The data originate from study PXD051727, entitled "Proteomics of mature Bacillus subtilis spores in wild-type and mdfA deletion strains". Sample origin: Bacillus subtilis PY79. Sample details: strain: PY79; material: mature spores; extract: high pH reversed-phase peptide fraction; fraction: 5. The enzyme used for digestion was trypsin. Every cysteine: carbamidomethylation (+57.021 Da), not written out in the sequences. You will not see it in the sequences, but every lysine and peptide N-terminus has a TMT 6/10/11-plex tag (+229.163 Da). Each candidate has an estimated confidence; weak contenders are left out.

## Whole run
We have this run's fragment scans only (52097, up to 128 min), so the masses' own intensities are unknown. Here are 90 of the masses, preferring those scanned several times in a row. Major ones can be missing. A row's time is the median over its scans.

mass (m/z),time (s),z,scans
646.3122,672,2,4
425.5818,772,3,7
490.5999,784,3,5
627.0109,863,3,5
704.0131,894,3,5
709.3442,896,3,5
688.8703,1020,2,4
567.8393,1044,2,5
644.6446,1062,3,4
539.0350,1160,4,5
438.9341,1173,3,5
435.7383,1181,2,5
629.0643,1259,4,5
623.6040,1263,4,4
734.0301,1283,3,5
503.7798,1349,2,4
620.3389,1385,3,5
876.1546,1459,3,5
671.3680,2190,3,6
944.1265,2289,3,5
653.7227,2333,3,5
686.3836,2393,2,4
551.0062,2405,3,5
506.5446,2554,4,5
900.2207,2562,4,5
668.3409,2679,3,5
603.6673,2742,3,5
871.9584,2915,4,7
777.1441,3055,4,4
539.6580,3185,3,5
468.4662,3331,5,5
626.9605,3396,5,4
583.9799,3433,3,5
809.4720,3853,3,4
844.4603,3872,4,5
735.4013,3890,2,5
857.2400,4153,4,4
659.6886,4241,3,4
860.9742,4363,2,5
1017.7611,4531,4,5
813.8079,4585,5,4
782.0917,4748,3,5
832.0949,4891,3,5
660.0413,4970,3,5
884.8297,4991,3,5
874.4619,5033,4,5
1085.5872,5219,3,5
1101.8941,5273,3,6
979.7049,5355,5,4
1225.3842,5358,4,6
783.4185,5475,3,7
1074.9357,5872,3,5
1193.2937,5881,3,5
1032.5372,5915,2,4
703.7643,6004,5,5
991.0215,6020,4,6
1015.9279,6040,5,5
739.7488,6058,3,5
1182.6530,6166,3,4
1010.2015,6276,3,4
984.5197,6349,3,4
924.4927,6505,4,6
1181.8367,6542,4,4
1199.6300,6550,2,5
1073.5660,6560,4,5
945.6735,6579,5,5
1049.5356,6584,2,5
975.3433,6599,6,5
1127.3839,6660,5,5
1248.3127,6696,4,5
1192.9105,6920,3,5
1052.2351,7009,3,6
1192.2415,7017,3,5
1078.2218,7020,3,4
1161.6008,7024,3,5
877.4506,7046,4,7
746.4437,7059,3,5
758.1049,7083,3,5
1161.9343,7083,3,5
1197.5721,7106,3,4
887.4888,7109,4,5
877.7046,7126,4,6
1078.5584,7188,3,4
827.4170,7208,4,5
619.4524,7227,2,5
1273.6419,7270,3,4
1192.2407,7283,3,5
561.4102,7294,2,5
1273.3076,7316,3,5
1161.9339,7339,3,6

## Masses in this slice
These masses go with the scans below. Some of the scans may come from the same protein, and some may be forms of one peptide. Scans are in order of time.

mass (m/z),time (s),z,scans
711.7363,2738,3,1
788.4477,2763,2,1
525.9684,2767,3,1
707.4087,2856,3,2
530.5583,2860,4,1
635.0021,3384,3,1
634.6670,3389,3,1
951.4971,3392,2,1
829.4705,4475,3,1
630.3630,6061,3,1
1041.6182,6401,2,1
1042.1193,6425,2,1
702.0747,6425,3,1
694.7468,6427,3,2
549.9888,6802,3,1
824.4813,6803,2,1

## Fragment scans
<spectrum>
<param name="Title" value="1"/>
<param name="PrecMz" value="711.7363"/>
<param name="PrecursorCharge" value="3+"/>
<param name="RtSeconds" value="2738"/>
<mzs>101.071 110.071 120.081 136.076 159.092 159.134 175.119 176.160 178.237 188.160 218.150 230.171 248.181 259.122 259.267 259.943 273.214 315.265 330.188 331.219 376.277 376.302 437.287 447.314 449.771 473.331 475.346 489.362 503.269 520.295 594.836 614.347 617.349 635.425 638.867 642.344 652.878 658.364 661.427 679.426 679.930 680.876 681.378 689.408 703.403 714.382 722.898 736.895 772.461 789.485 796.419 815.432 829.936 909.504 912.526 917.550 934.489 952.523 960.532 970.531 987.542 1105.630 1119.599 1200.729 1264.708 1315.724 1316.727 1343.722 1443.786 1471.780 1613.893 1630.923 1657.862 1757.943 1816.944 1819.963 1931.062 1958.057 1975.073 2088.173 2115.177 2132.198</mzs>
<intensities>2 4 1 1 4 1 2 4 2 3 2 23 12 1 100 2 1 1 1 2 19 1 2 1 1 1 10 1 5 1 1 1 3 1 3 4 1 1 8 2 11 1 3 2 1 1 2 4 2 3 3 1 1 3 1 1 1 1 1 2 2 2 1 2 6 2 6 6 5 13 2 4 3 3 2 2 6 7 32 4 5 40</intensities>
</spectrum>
Possible peptides:
1) TGDRPGITTSQQWVK isolated at M+1 | 0.99
Protein: Ribosome biogenesis GTPase A (rbgA, O31743)
Fragment ions: 2132.198 [precursor] | 230.171 [whole tag] | 376.277 [y1] | 1471.780 [b12] | 475.346 [y2] | 661.427 [y3] | 1316.727 [a11 iso1] | 1343.722 [b11] | 1443.786 [a12] | 503.269 [b3] | 159.092 [imm. W] | 642.344 [b4-NH3] | 796.419 [b6-NH3] | 1657.862 [b13] | 909.504 [b7-NH3] | 789.485 [y4] | 772.461 [y4-NH3] | 1315.724 [a11] | 331.219 [b1] | 987.542 [y6-NH3] | 101.071 [imm. Q] | 1105.630 [y7] | 917.550 [y5] | 594.836 [y8-H2O++] | 330.188 [b4++]

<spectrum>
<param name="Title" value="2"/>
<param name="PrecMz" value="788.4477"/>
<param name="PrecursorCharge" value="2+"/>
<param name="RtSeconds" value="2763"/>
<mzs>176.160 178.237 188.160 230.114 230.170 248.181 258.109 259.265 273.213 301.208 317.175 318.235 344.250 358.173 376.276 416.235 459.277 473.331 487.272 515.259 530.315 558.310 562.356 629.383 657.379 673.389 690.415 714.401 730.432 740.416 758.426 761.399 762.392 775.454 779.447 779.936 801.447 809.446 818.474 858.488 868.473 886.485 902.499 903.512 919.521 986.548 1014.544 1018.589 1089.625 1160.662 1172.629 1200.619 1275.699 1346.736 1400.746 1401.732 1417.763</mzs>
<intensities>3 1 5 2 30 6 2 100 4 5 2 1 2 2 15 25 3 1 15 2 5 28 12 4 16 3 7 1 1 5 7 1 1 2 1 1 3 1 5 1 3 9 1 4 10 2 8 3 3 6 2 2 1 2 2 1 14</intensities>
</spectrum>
Possible peptides:
1) ADAAVTQQWK | 0.99
Protein: Ribosome biogenesis GTPase A (rbgA, O31743)
Fragment ions: 230.170 [whole tag] | 558.310 [b4] | 416.235 [b2] | 657.379 [b5] | 376.276 [y1] | 487.272 [b3] | 562.356 [y2] | 919.521 [y5] | 886.485 [b7] | 1014.544 [b8] | 690.415 [y3] | 758.426 [b6] | 1160.662 [y8] | 530.315 [a4] | 740.416 [b6-H2O] | 301.208 [b1] | 818.474 [y4] | 273.213 [a1] | 629.383 [a5] | 1018.589 [y6] | 868.473 [b7-H2O] | 459.277 [a3] | 801.447 [y4-NH3] | 1089.625 [y7] | 673.389 [y3-NH3] | 1200.619 [b9] | 358.173 [internal TQQ] | 230.114 [internal TQ] | 1172.629 [a9] | 258.109 [internal DAA] | 986.548 [a8] | 858.488 [a7] | 1275.699 [y9] | 779.447 [precursor-H2O++] | 902.499 [y5-NH3] | 779.936 [precursor-NH3++] | 730.432 [a6]

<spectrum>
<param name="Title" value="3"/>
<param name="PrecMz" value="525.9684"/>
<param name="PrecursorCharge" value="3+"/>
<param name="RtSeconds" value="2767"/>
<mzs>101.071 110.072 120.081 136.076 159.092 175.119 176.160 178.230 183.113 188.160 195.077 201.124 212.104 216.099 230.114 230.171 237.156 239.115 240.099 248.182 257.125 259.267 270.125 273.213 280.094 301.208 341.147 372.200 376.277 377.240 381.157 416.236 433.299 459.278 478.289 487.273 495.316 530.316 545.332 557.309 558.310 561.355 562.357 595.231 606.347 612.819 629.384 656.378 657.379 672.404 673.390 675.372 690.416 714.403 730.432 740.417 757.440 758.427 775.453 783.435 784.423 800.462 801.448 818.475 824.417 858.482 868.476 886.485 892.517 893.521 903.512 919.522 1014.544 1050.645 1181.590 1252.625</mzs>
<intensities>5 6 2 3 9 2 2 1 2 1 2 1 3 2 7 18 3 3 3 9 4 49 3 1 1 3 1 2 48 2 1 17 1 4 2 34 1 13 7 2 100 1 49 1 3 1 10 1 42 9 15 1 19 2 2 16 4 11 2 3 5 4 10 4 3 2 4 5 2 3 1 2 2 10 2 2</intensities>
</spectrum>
Same neutral mass as scan 2, in a different charge state and at about the same time. Recurring here: that scan's b6, b7, b8, y1, y2, y3, y4 and y5.
Possible peptides:
1) ADAAVTQQWK | 0.99
Protein: Ribosome biogenesis GTPase A (rbgA, O31743)
Fragment ions: 558.310 [b4] | 562.357 [y2] | 376.277 [y1] | 657.379 [b5] | 487.273 [b3] | 690.416 [y3] | 230.171 [whole tag] | 416.236 [b2] | 740.417 [b6-H2O] | 673.390 [y3-NH3] | 530.316 [a4] | 758.427 [b6] | 801.448 [y4-NH3] | 629.384 [a5] | 672.404 [y3-H2O] | 159.092 [imm. W] | 545.332 [y2-NH3] | 230.114 [internal TQ] | 101.071 [imm. Q] | 886.485 [b7] | 818.475 [y4] | 868.476 [b7-H2O] | 459.278 [a3] | 800.462 [y4-H2O] | 257.125 [internal QQ] | 212.104 [internal TQ-H2O] | 301.208 [b1] | 1014.544 [b8] | 919.522 [y5] | 183.113 [internal VT-H2O] | 730.432 [a6] | 201.124 [internal VT] | 273.213 [a1]

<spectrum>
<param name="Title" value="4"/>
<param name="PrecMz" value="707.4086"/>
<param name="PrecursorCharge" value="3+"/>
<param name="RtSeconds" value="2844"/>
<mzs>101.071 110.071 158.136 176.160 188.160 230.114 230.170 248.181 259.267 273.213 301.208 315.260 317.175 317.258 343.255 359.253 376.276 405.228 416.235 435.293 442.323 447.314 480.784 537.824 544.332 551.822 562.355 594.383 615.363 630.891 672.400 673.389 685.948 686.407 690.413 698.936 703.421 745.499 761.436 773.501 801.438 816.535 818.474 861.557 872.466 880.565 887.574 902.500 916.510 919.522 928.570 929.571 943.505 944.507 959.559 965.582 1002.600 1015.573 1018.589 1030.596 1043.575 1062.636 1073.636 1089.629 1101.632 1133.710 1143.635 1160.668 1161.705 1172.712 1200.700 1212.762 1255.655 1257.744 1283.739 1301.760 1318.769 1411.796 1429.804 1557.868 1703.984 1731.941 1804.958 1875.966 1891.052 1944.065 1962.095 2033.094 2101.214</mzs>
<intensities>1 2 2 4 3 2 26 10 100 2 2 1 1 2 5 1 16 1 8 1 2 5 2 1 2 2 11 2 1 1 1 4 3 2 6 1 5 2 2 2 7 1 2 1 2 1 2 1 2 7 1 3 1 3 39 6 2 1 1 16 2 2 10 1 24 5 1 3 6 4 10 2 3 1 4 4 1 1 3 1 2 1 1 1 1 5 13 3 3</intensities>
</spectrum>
Possible peptides:
1) ADKADAAVTQQWK isolated at M+1 | 0.99
Protein: Ribosome biogenesis GTPase A (rbgA, O31743)
Fragment ions: 959.559 [b5] | 230.170 [whole tag] | 1101.632 [b7] | 376.276 [y1] | 1030.596 [b6] | 562.355 [y2] | 1073.636 [a7] | 1200.700 [b8] | 416.235 [b2] | 919.522 [y5] | 690.413 [y3] | 673.389 [y3-NH3] | 1172.712 [a8] | 1283.739 [b9-H2O] | 1301.760 [b9] | 1429.804 [b10] | 1160.668 [y8] | 818.474 [y4] | 1703.984 [y11] | 301.208 [b1] | 544.332 [internal DKA] | 273.213 [a1] | 745.499 [a3] | 773.501 [b3] | 1002.600 [a6] | 1018.589 [y6] | 1557.868 [b11] | 1143.635 [y8-NH3] | 672.400 [y3-H2O] | 902.500 [y5-NH3] | 1411.796 [b10-H2O] | 101.071 [imm. Q] | 359.253 [y1-NH3] | 1089.629 [y7] | 615.363 [internal KADA]

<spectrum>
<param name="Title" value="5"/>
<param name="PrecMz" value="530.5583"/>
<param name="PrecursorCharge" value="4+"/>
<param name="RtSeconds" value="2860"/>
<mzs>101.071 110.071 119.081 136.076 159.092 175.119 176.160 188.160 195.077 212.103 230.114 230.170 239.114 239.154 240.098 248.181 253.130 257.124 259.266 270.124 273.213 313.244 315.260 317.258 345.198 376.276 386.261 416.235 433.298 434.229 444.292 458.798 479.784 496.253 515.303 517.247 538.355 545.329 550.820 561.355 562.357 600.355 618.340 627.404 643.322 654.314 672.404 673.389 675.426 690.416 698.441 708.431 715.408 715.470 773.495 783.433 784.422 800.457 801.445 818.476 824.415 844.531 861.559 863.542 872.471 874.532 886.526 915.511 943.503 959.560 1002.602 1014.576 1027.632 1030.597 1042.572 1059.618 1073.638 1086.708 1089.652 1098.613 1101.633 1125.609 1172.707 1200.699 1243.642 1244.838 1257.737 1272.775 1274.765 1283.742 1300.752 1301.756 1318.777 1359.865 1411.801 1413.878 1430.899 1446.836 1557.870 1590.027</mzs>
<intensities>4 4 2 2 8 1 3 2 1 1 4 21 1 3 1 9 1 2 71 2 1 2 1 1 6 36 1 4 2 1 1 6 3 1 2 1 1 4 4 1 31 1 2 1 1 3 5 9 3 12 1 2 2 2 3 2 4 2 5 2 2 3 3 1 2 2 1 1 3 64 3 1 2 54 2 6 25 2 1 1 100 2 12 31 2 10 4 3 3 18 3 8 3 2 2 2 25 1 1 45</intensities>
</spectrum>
Compared with scan 3, the neutral mass is about 543.32 Da heavier. The peaks in common include that scan's b2, y1, y2, y3 and y4. Shifted by that mass: that scan's b1 to 844.531 (b4 here), b3 to 1030.597 (b6 here), b4 to 1101.633 (b7 here), b5 to 1200.699 (b8 here), b6 to 1301.756 (b9 here).
Possible peptides:
1) ADKADAAVTQQWK | 0.98
Protein: Ribosome biogenesis GTPase A (rbgA, O31743)
Fragment ions: 1101.633 [b7] | 959.560 [b5] | 1030.597 [b6] | 376.276 [y1] | 562.357 [y2] | 1200.699 [b8] | 1073.638 [a7] | 230.170 [whole tag] | 1283.742 [b9-H2O] | 690.416 [y3] | 1172.707 [a8] | 673.389 [y3-NH3] | 159.092 [imm. W] | 1301.756 [b9] | 672.404 [y3-H2O] | 801.445 [y4-NH3] | 101.071 [imm. Q] | 545.329 [y2-NH3] | 416.235 [b2] | 230.114 [internal TQ] | 1002.602 [a6] | 773.495 [b3] | 844.531 [b4] | 715.408 [b10++] | 818.476 [y4] | 872.471 [b12++] | 1411.801 [b10-H2O] | 257.124 [internal QQ] | 273.213 [a1] | 212.103 [internal TQ-H2O] | 1557.870 [b11]

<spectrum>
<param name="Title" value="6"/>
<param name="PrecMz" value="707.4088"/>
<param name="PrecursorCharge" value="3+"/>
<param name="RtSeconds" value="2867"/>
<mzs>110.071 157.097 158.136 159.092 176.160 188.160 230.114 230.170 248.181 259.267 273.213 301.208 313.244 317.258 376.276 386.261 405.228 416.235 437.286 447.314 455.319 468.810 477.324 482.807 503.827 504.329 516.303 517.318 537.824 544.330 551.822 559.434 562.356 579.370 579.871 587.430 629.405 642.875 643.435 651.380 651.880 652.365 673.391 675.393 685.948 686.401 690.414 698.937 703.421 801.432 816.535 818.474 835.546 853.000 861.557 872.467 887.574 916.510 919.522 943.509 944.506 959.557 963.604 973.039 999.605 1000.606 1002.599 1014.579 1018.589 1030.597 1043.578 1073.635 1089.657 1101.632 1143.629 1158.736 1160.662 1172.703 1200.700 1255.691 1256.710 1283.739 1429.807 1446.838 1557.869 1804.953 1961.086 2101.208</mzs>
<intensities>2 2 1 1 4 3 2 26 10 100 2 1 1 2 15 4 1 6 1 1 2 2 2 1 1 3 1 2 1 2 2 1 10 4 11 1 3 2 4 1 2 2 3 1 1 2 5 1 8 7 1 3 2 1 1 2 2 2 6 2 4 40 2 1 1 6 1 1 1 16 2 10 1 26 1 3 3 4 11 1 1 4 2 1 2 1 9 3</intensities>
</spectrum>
Possible peptides:
1) ADKADAAVTQQWK isolated at M+1 | 0.99
Protein: Ribosome biogenesis GTPase A (rbgA, O31743)
Fragment ions: 959.557 [b5] | 230.170 [whole tag] | 1101.632 [b7] | 1030.597 [b6] | 376.276 [y1] | 1200.700 [b8] | 562.356 [y2] | 1073.635 [a7] | 416.235 [b2] | 919.522 [y5] | 690.414 [y3] | 1172.703 [a8] | 1283.739 [b9-H2O] | 673.391 [y3-NH3] | 1160.662 [y8] | 818.474 [y4] | 651.880 [b9++ iso1] | 544.330 [internal DKA] | 1429.807 [b10] | 1557.869 [b11] | 273.213 [a1] | 1002.599 [a6] | 1018.589 [y6] | 159.092 [imm. W] | 301.208 [b1] | 1143.629 [y8-NH3] | 651.380 [b9++]

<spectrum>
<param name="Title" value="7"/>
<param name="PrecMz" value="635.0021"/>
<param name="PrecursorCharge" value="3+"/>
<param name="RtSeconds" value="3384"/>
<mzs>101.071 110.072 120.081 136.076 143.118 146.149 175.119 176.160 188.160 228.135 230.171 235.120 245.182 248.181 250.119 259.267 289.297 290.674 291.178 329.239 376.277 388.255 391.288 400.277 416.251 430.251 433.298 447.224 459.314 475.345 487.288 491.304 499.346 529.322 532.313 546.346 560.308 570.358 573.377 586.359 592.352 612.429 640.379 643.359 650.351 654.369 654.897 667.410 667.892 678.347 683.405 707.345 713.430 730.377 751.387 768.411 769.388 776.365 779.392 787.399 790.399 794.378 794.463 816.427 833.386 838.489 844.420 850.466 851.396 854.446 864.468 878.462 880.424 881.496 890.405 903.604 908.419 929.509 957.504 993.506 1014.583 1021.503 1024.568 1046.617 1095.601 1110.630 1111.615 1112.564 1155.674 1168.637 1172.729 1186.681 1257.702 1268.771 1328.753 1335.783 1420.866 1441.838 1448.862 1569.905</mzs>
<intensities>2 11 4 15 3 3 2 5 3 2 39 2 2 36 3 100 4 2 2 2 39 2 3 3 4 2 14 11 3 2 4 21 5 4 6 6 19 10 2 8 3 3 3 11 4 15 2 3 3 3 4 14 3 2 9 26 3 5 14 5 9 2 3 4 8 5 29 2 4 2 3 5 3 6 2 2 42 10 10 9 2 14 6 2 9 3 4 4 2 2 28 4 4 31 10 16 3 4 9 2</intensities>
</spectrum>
Possible peptides:
1) GCLM(+15.99)SGGLINYDK isolated at M+1 | 0.99
Protein: Ribosome biogenesis GTPase A (rbgA, O31743)
Fragment ions: 908.419 [b7] | 376.277 [y1] | 230.171 [whole tag] | 844.420 [b7-CH4SO] | 768.411 [y4] | 491.304 [y2] | 560.308 [b3] | 654.369 [y3] | 136.076 [imm. Y] | 1021.503 [b8] | 707.345 [b4] | 447.224 [b2] | 957.504 [b8-CH4SO] | 751.387 [y4-NH3] | 993.506 [a8] | 833.386 [b6-H2O] | 881.496 [y5] | 532.313 [a3] | 776.365 [b5-H2O] | 787.399 [b6-CH4SO] | 851.396 [b6] | 864.468 [y5-NH3] | 880.424 [a7] | 228.135 [internal GGL] | 890.405 [b7-H2O] | 730.377 [b5-CH4SO] | 794.378 [b5]

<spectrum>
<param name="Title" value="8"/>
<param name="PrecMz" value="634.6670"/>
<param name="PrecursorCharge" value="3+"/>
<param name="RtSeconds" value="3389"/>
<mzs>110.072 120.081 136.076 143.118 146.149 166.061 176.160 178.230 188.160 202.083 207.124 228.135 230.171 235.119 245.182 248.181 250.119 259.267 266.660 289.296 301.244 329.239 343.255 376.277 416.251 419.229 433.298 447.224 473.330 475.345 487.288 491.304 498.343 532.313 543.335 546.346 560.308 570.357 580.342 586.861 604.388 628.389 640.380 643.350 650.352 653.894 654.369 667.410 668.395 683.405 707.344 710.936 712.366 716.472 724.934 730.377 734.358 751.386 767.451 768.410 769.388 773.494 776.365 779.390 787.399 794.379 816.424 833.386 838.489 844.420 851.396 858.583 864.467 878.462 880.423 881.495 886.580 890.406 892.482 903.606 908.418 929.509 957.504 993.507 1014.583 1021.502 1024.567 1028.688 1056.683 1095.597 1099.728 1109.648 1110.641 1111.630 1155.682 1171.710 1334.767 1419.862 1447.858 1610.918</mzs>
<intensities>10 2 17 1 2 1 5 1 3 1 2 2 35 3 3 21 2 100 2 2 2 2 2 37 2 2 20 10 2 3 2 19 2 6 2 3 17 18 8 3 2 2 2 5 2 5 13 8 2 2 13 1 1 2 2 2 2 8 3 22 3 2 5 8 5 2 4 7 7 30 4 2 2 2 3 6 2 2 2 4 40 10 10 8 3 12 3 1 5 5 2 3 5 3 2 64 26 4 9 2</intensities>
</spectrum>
Possible peptides:
1) GCLM(+15.99)SGGLINYDK | 0.99
Protein: Ribosome biogenesis GTPase A (rbgA, O31743)
Fragment ions: 908.418 [b7] | 376.277 [y1] | 230.171 [whole tag] | 844.420 [b7-CH4SO] | 768.410 [y4] | 491.304 [y2] | 136.076 [imm. Y] | 560.308 [b3] | 654.369 [y3] | 707.344 [b4] | 1021.502 [b8] | 447.224 [b2] | 957.504 [b8-CH4SO] | 993.507 [a8] | 751.386 [y4-NH3] | 833.386 [b6-H2O] | 532.313 [a3] | 881.495 [y5] | 787.399 [b6-CH4SO] | 776.365 [b5-H2O] | 851.396 [b6] | 880.423 [a7] | 890.406 [b7-H2O] | 730.377 [b5-CH4SO] | 864.467 [y5-NH3] | 228.135 [internal GGL] | 794.379 [b5] | 419.229 [a2] | 202.083 [internal SGG]

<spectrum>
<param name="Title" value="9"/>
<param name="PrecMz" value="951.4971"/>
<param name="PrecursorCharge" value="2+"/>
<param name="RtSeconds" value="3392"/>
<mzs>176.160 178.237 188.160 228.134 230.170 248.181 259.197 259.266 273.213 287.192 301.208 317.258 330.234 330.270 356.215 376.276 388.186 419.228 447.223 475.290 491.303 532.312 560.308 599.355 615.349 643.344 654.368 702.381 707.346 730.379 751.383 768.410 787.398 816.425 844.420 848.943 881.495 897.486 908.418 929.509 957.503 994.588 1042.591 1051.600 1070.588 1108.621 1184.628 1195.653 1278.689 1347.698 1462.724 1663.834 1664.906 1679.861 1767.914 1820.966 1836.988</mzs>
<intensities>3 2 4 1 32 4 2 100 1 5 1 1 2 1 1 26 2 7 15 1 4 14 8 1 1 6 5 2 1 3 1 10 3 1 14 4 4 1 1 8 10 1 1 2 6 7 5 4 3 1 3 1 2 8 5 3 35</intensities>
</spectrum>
Same neutral mass as scan 8, in a different charge state and at about the same time. The peaks in common include that scan's b3, b4, b7, y1, y2, y3, y4 and y5.
Possible peptides:
1) GCLM(+15.99)SGGLINYDK | 0.99
Protein: Ribosome biogenesis GTPase A (rbgA, O31743)
Fragment ions: 230.170 [whole tag] | 376.276 [y1] | 447.223 [b2] | 844.420 [b7-CH4SO] | 532.312 [a3] | 768.410 [y4] | 957.503 [b8-CH4SO] | 560.308 [b3] | 419.228 [a2] | 1108.621 [y8] | 643.344 [b4-CH4SO] | 1070.588 [b9-CH4SO] | 654.368 [y3] | 287.192 [b1] | 1184.628 [b10-CH4SO] | 1195.653 [y9] | 491.303 [y2] | 881.495 [y5] | 1278.689 [y10-CH4SO] | 1462.724 [b12-CH4SO] | 730.379 [b5-CH4SO] | 787.398 [b6-CH4SO] | 259.197 [a1] | 1051.600 [y7] | 908.418 [b7] | 751.383 [y4-NH3] | 1347.698 [b11-CH4SO] | 228.134 [internal GGL] | 707.346 [b4]

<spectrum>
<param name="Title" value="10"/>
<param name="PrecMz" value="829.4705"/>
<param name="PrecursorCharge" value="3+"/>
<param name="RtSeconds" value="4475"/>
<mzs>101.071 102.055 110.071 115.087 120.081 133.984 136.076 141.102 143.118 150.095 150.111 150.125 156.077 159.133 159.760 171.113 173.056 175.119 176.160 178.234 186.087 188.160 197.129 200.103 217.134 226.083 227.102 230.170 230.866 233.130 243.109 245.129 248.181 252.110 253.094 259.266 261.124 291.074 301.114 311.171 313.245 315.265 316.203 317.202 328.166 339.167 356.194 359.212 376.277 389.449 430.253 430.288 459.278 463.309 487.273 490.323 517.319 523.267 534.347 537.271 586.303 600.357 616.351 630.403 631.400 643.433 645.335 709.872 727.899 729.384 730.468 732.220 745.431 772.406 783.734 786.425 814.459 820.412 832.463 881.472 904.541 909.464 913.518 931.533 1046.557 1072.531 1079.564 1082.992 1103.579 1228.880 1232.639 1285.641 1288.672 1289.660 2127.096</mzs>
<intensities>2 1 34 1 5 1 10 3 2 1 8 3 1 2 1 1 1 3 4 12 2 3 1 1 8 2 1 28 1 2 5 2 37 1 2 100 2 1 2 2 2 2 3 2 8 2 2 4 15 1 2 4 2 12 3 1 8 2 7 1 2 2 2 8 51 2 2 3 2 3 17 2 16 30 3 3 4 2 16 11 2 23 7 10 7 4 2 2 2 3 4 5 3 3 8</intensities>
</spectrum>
Possible peptides:
1) SLSIN(+0.98)SVN(+0.98)GQGLNQIVPASK | 0.99
Protein: Ribosome biogenesis GTPase A (rbgA, O31743)
Fragment ions: 631.400 [y4] | 230.170 [whole tag] | 730.468 [y5] | 745.431 [b5] | 832.463 [b6] | 376.277 [y1] | 463.309 [y2] | 931.533 [b7] | 517.319 [b3] | 630.403 [b4] | 1046.557 [b8] | 534.347 [y3] | 913.518 [b7-H2O] | 243.109 [internal GQG] | 430.288 [b2] | 814.459 [b6-H2O] | 1288.672 [b11] | 316.203 [y4++] | 1103.579 [b9] | 301.114 [internal N(+0.98)GQ] | 356.194 [internal LNQ] | 101.071 [imm. Q] | 317.202 [b1]

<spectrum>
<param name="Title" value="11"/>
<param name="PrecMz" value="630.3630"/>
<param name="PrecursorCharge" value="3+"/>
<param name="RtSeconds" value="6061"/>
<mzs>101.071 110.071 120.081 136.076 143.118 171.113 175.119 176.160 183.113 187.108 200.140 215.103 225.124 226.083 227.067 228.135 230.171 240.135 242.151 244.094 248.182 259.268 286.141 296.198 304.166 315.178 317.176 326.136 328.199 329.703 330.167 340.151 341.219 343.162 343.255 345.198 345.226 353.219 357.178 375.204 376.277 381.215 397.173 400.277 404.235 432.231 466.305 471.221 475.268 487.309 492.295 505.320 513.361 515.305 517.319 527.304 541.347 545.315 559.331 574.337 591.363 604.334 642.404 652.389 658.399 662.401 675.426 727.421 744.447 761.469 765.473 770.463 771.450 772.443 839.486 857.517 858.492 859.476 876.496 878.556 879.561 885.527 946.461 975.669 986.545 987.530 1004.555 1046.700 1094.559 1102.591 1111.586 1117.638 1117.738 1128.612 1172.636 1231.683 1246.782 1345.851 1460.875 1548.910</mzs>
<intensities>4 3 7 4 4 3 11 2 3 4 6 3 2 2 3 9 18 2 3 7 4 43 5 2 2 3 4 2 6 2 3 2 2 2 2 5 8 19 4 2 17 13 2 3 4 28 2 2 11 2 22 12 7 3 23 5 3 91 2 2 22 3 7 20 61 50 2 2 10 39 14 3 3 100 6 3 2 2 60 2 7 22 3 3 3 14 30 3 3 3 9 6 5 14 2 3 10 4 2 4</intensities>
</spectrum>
Possible peptides:
1) DSIINLQDVAVFGLR | 0.99
Protein: Ribosome biogenesis GTPase A (rbgA, O31743)
Fragment ions: 772.443 [b5] | 545.315 [b3] | 658.399 [b4] | 876.496 [y8] | 662.401 [y6] | 761.469 [y7] | 1004.555 [y9] | 432.231 [b2] | 517.319 [a3] | 591.363 [y5] | 492.295 [y4] | 885.527 [b6] | 230.171 [whole tag] | 1128.612 [b8] | 987.530 [y9-NH3] | 175.119 [y1] | 475.268 [y4-NH3] | 744.447 [y7-NH3] | 228.135 [internal IN] | 1111.586 [b8-NH3] | 345.226 [y3] | 244.094 [internal QD] | 120.081 [imm. F] | 1117.638 [y10] | 200.140 [internal IN-CO] | 328.199 [y3-NH3] | 286.141 [internal DVA] | 345.198 [b1] | 527.304 [b3-H2O] | 357.178 [internal LQD] | 101.071 [imm. Q] | 404.235 [a2] | 187.108 [internal DV-CO] | 143.118 [internal VA-CO] | 242.151 [internal LQ] | 171.113 [internal VA] | 1231.683 [y11] | 215.103 [internal DV] | 986.545 [y9-H2O] | 859.476 [y8-NH3] | 304.166 [internal VFG] | 341.219 [internal IIN] | 343.162 [internal QDV] | 574.337 [y5-NH3] | 858.492 [y8-H2O] | 471.221 [internal NLQD] | 375.204 [internal AVFG]

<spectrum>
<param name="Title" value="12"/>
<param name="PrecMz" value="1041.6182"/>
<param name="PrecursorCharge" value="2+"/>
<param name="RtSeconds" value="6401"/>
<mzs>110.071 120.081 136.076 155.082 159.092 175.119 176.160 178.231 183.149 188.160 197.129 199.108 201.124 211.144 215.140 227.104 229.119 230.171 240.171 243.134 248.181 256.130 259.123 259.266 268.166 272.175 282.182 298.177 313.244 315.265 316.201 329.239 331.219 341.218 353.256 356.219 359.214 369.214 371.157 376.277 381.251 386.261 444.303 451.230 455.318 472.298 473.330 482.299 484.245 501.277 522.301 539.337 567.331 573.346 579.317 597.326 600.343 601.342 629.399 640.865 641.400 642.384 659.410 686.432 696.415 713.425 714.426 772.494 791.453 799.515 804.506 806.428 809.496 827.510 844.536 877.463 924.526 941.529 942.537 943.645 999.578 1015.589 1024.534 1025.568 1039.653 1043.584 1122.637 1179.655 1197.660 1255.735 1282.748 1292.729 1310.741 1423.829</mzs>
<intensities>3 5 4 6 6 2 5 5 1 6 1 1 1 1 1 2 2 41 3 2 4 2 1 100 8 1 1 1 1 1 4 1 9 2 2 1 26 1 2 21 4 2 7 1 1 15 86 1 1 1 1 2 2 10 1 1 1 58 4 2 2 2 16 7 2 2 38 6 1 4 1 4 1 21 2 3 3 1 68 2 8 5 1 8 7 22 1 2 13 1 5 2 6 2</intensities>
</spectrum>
Possible peptides:
1) ELELLDTPGILWPK | 0.99
Protein: Ribosome biogenesis GTPase A (rbgA, O31743)
Fragment ions: 473.330 [y2] | 942.537 [b6] | 601.342 [b3] | 230.171 [whole tag] | 714.426 [b4] | 359.214 [b1] | 1043.584 [b7] | 827.510 [b5] | 376.277 [y1] | 659.410 [y3] | 472.298 [b2] | 1197.660 [b9] | 573.346 [a3] | 331.219 [a1] | 1025.568 [b7-H2O] | 268.166 [internal PGI] | 686.432 [a4] | 444.303 [a2] | 1039.653 [y7] | 772.494 [y4] | 159.092 [imm. W] | 1310.741 [b10] | 155.082 [internal PG] | 1015.589 [a7] | 1282.748 [a10] | 381.251 [internal PGIL] | 799.515 [a5] | 924.526 [b6-H2O] | 371.157 [internal DTPG] | 243.134 [internal LE] | 642.384 [y3-NH3] | 256.130 [internal TPG] | 1423.829 [b11] | 641.400 [y3-H2O] | 567.331 [internal PGILW] | 696.415 [b4-H2O] | 229.119 [internal LD] | 1179.655 [b9-H2O] | 1292.729 [b10-H2O] | 201.124 [internal LD-CO] | 1255.735 [y9] | 369.214 [internal TPGI] | 356.219 [internal LEL] | 809.496 [b5-H2O] | 1122.637 [b8-H2O] | 199.108 [internal TP] | 455.318 [y2-H2O] | 215.140 [internal LE-CO]

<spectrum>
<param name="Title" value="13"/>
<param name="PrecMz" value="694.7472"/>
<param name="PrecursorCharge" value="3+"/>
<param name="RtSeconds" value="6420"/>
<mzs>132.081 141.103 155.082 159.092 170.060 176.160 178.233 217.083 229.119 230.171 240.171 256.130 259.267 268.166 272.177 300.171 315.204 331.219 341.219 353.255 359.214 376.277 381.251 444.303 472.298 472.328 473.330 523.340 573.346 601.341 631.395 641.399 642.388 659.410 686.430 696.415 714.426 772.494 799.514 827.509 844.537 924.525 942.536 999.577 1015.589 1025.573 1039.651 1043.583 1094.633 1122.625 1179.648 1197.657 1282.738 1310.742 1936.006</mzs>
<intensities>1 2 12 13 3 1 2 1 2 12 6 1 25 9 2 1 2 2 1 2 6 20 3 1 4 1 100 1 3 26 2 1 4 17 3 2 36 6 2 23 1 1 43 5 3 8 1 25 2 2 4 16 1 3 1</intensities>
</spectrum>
Same neutral mass as scan 12, in a different charge state and at about the same time. Recurring here: scan 12's b7, b9, b10, y1, y2, y3, y4 and y7.
Possible peptides:
1) ELELLDTPGILWPK | 0.99
Protein: Ribosome biogenesis GTPase A (rbgA, O31743)
Fragment ions: 473.330 [y2] | 942.536 [b6] | 714.426 [b4] | 601.341 [b3] | 1043.583 [b7] | 827.509 [b5] | 376.277 [y1] | 659.410 [y3] | 1197.657 [b9] | 159.092 [imm. W] | 155.082 [internal PG] | 230.171 [whole tag] | 268.166 [internal PGI] | 1025.573 [b7-H2O] | 772.494 [y4] | 359.214 [b1] | 642.388 [y3-NH3] | 472.298 [b2] | 1179.648 [b9-H2O] | 1015.589 [a7] | 573.346 [a3] | 686.430 [a4] | 381.251 [internal PGIL] | 1310.742 [b10] | 696.415 [b4-H2O] | 229.119 [internal LD] | 331.219 [a1] | 272.177 [internal LW-CO] | 1122.625 [b8-H2O] | 799.514 [a5] | 256.130 [internal TPG] | 641.399 [y3-H2O] | 924.525 [b6-H2O] | 444.303 [a2] | 217.083 [internal DT] | 1039.651 [y7] | 300.171 [internal LW]

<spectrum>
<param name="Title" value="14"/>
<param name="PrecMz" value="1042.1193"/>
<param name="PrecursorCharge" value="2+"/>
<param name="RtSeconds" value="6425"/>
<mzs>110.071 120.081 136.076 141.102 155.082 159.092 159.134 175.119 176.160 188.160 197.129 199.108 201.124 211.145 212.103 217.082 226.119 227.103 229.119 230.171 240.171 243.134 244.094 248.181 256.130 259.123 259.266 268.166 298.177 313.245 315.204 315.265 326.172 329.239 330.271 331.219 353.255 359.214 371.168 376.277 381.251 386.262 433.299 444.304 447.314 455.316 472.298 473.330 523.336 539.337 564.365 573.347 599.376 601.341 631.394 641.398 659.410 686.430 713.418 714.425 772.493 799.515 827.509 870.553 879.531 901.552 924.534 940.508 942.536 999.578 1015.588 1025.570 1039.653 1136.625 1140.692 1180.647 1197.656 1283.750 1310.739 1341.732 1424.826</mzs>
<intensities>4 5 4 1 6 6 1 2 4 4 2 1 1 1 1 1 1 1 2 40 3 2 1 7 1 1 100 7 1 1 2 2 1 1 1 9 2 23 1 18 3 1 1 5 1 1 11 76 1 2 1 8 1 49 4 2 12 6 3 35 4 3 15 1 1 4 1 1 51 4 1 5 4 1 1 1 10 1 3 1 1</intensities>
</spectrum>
Possible peptides:
1) ELELLDTPGILWPK isolated at M+1 | 0.99
Protein: Ribosome biogenesis GTPase A (rbgA, O31743)
Fragment ions: 473.330 [y2] | 942.536 [b6] | 601.341 [b3] | 230.171 [whole tag] | 714.425 [b4] | 359.214 [b1] | 376.277 [y1] | 827.509 [b5] | 659.410 [y3] | 472.298 [b2] | 1197.656 [b9] | 331.219 [a1] | 573.347 [a3] | 268.166 [internal PGI] | 155.082 [internal PG] | 159.092 [imm. W] | 686.430 [a4] | 1025.570 [b7-H2O] | 444.304 [a2] | 1039.653 [y7] | 772.493 [y4] | 381.251 [internal PGIL] | 1310.739 [b10] | 799.515 [a5] | 641.398 [y3-H2O] | 243.134 [internal LE] | 229.119 [internal LD] | 199.108 [internal TP] | 201.124 [internal LD-CO] | 1140.692 [y8] | 924.534 [b6-H2O] | 256.130 [internal TPG] | 217.082 [internal DT] | 455.316 [y2-H2O]

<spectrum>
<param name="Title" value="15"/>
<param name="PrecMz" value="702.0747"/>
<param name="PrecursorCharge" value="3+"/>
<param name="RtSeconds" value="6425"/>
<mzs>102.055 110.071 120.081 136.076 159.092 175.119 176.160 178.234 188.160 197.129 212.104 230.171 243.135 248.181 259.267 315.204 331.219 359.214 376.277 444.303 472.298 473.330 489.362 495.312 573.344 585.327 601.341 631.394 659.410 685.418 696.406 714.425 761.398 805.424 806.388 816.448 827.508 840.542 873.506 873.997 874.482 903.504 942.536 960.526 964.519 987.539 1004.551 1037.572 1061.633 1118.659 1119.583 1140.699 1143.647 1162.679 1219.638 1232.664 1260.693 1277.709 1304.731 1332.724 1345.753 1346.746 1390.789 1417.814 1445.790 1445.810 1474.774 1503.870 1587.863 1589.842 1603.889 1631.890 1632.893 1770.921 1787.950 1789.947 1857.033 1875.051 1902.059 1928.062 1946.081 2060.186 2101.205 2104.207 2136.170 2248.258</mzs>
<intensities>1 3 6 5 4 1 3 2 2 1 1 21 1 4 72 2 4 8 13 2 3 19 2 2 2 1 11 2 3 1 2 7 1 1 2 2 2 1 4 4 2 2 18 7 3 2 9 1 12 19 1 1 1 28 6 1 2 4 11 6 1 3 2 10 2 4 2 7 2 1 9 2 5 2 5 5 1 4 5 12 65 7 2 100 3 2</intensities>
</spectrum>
Relative to scan 12, the neutral mass is about 21.98 Da heavier. The peaks in common include that scan's b1, b2, b3, b4, b5, y1, y2 and y3. Moved by the same mass: that scan's b6 to 964.519, b9 to 1219.638, b10 to 1332.724, b11 to 1445.810, y9 to 1277.709.
Possible peptides:
1) ELELLDTPGILWPK + a sodium ion in place of a proton (+21.982 Da) (site open) | 0.90
Protein: Ribosome biogenesis GTPase A (rbgA, O31743)
Fragment ions: 2104.207 [precursor] | 230.171 [whole tag] | 473.330 [y2] | 376.277 [y1] | 1304.731 [a10] | 601.341 [b3] | 1417.814 [a11] | 1603.889 [a12] | 359.214 [b1] | 1503.870 [y11] | 714.425 [b4] | 1332.724 [b10] | 1219.638 [b9] | 1277.709 [y9] | 1445.810 [b11] | 159.092 [imm. W] | 331.219 [a1] | 873.506 [y13++] | 659.410 [y3] | 472.298 [b2] | 964.519 [b6] | 827.508 [b5] | 573.344 [a3] | 1390.789 [y10] | 696.406 [precursor-NH3+++] | 444.303 [a2] | 1260.693 [y9-NH3] | 1631.890 [b12] | 1140.699 [y8] | 102.055 [imm. E]

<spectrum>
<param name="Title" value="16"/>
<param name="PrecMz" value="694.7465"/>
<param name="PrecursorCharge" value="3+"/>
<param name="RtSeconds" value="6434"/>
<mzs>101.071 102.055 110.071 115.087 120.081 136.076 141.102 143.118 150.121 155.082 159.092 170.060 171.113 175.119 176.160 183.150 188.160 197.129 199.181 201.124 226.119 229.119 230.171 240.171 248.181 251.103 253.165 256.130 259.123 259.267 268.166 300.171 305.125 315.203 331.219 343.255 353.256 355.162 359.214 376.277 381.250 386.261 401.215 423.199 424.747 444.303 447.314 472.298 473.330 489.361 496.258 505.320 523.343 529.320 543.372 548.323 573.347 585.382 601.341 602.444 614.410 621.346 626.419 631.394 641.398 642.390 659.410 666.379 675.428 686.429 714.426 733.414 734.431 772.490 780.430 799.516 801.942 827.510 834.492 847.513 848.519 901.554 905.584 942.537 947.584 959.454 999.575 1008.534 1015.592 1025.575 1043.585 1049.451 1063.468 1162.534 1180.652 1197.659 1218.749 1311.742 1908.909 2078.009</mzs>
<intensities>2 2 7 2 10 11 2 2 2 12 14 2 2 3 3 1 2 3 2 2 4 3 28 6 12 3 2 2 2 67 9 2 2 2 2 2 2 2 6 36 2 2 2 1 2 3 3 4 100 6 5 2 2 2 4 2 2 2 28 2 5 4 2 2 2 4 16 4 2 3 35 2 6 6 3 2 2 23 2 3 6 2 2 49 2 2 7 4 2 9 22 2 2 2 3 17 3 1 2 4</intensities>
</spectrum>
The same precursor as scan 13 and at about the same time. Shared peaks include that scan's b5, b6, b7, b9, y1, y2, y3 and y4.
Possible peptides:
1) ELELLDTPGILWPK | 0.99
Protein: Ribosome biogenesis GTPase A (rbgA, O31743)
Fragment ions: 473.330 [y2] | 942.537 [b6] | 376.277 [y1] | 714.426 [b4] | 601.341 [b3] | 230.171 [whole tag] | 827.510 [b5] | 1043.585 [b7] | 1197.659 [b9] | 659.410 [y3] | 159.092 [imm. W] | 155.082 [internal PG] | 1025.575 [b7-H2O] | 268.166 [internal PGI] | 772.490 [y4] | 359.214 [b1] | 472.298 [b2] | 444.303 [a2] | 686.429 [a4] | 229.119 [internal LD] | 1015.592 [a7] | 381.250 [internal PGIL] | 799.516 [a5] | 573.347 [a3] | 331.219 [a1] | 256.130 [internal TPG] | 102.055 [imm. E] | 201.124 [internal LD-CO] | 641.398 [y3-H2O] | 143.118 [internal GI-CO] | 300.171 [internal LW] | 171.113 [internal GI]

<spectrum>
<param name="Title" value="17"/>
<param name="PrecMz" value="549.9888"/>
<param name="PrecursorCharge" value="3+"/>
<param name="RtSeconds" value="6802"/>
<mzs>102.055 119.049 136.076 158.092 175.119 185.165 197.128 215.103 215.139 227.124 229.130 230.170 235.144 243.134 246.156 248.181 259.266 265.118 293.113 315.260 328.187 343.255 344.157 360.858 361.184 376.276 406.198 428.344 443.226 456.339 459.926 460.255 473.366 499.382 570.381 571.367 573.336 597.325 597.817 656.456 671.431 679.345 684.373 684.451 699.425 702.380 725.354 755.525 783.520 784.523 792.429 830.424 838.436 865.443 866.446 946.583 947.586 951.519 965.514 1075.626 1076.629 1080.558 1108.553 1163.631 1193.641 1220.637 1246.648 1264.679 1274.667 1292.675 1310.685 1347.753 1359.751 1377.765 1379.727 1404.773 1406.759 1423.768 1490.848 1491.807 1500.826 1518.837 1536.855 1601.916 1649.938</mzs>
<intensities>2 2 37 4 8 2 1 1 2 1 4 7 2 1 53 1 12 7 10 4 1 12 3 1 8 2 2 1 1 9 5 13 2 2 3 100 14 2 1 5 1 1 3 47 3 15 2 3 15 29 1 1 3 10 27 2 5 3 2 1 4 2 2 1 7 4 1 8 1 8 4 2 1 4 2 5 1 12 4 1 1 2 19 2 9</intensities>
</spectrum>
Possible peptides:
1) LIDIVYELVDAR | 0.99
Protein: Ribosome biogenesis GTPase A (rbgA, O31743)
Fragment ions: 571.367 [b3] | 246.156 [y2] | 684.451 [b4] | 136.076 [imm. Y] | 783.520 [b5] | 702.380 [y6] | 573.336 [y5] | 460.255 [y4] | 343.255 [b1] | 865.443 [y7] | 293.113 [internal YE] | 456.339 [b2] | 361.184 [y3] | 175.119 [y1] | 265.118 [internal YE-CO] | 230.170 [whole tag] | 656.456 [a4] | 315.260 [a1] | 229.130 [y2-NH3] | 158.092 [y1-NH3] | 684.373 [y6-H2O] | 755.525 [a5] | 344.157 [y3-NH3] | 406.198 [internal YEL] | 102.055 [imm. E] | 215.139 [internal EL-CO] | 946.583 [b6] | 328.187 [internal DIV] | 428.344 [a2] | 443.226 [y4-NH3] | 243.134 [internal EL] | 1075.626 [b7] | 215.103 [internal VD]

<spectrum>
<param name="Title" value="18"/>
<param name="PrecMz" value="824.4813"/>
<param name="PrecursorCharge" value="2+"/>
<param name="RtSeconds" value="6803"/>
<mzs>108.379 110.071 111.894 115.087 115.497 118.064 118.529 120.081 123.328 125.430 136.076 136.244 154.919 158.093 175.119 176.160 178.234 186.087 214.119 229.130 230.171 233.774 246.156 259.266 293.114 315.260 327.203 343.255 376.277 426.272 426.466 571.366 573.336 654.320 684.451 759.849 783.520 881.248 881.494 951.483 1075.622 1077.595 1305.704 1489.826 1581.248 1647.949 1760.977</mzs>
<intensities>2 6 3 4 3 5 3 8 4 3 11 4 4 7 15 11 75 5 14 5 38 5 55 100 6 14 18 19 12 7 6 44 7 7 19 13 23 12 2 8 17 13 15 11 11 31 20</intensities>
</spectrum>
Same neutral mass as scan 17, at another charge and at about the same time. The peaks in common include scan 17's b1, b3, b4, b5, b7, y1, y2 and y5.
Possible peptides:
1) LIDIVYELVDAR | 0.99
Protein: Ribosome biogenesis GTPase A (rbgA, O31743)
Fragment ions: 246.156 [y2] | 571.366 [b3] | 230.171 [whole tag] | 1647.949 [precursor] | 783.520 [b5] | 684.451 [b4] | 343.255 [b1] | 1075.622 [b7] | 1305.704 [y11] | 175.119 [y1] | 315.260 [a1] | 1077.595 [y9] | 136.076 [imm. Y] | 573.336 [y5] | 158.093 [y1-NH3] | 229.130 [y2-NH3]

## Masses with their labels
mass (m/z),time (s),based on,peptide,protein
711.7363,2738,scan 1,TGDRPGITTSQQWVK isolated at M+1,rbgA
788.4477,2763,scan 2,ADAAVTQQWK,rbgA
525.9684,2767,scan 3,ADAAVTQQWK,rbgA
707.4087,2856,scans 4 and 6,ADKADAAVTQQWK isolated at M+1,rbgA
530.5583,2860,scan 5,ADKADAAVTQQWK,rbgA
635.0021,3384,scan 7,GCLM(+15.99)SGGLINYDK isolated at M+1,rbgA
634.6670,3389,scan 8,GCLM(+15.99)SGGLINYDK,rbgA
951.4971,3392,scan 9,GCLM(+15.99)SGGLINYDK,rbgA
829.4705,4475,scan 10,SLSIN(+0.98)SVN(+0.98)GQGLNQIVPASK,rbgA
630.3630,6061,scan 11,DSIINLQDVAVFGLR,rbgA
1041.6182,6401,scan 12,ELELLDTPGILWPK,rbgA
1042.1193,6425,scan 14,ELELLDTPGILWPK isolated at M+1,rbgA
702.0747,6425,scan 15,ELELLDTPGILWPK + a sodium ion in place of a proton (+21.982 Da) (site open),rbgA
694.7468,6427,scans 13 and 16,ELELLDTPGILWPK,rbgA
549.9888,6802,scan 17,LIDIVYELVDAR,rbgA
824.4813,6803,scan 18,LIDIVYELVDAR,rbgA

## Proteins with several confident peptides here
- Scans 1, 2, 3, 4, 5, 6, 7, 8, 9, 10, 11, 12, 13, 14, 15, 16, 17 and 18: 8 peptides of Ribosome biogenesis GTPase A (rbgA, O31743). These scans cover residues 23-34, 60-72, 82-101, 148-162, 166-179, 197-211 and 246-258 of its 282 residues.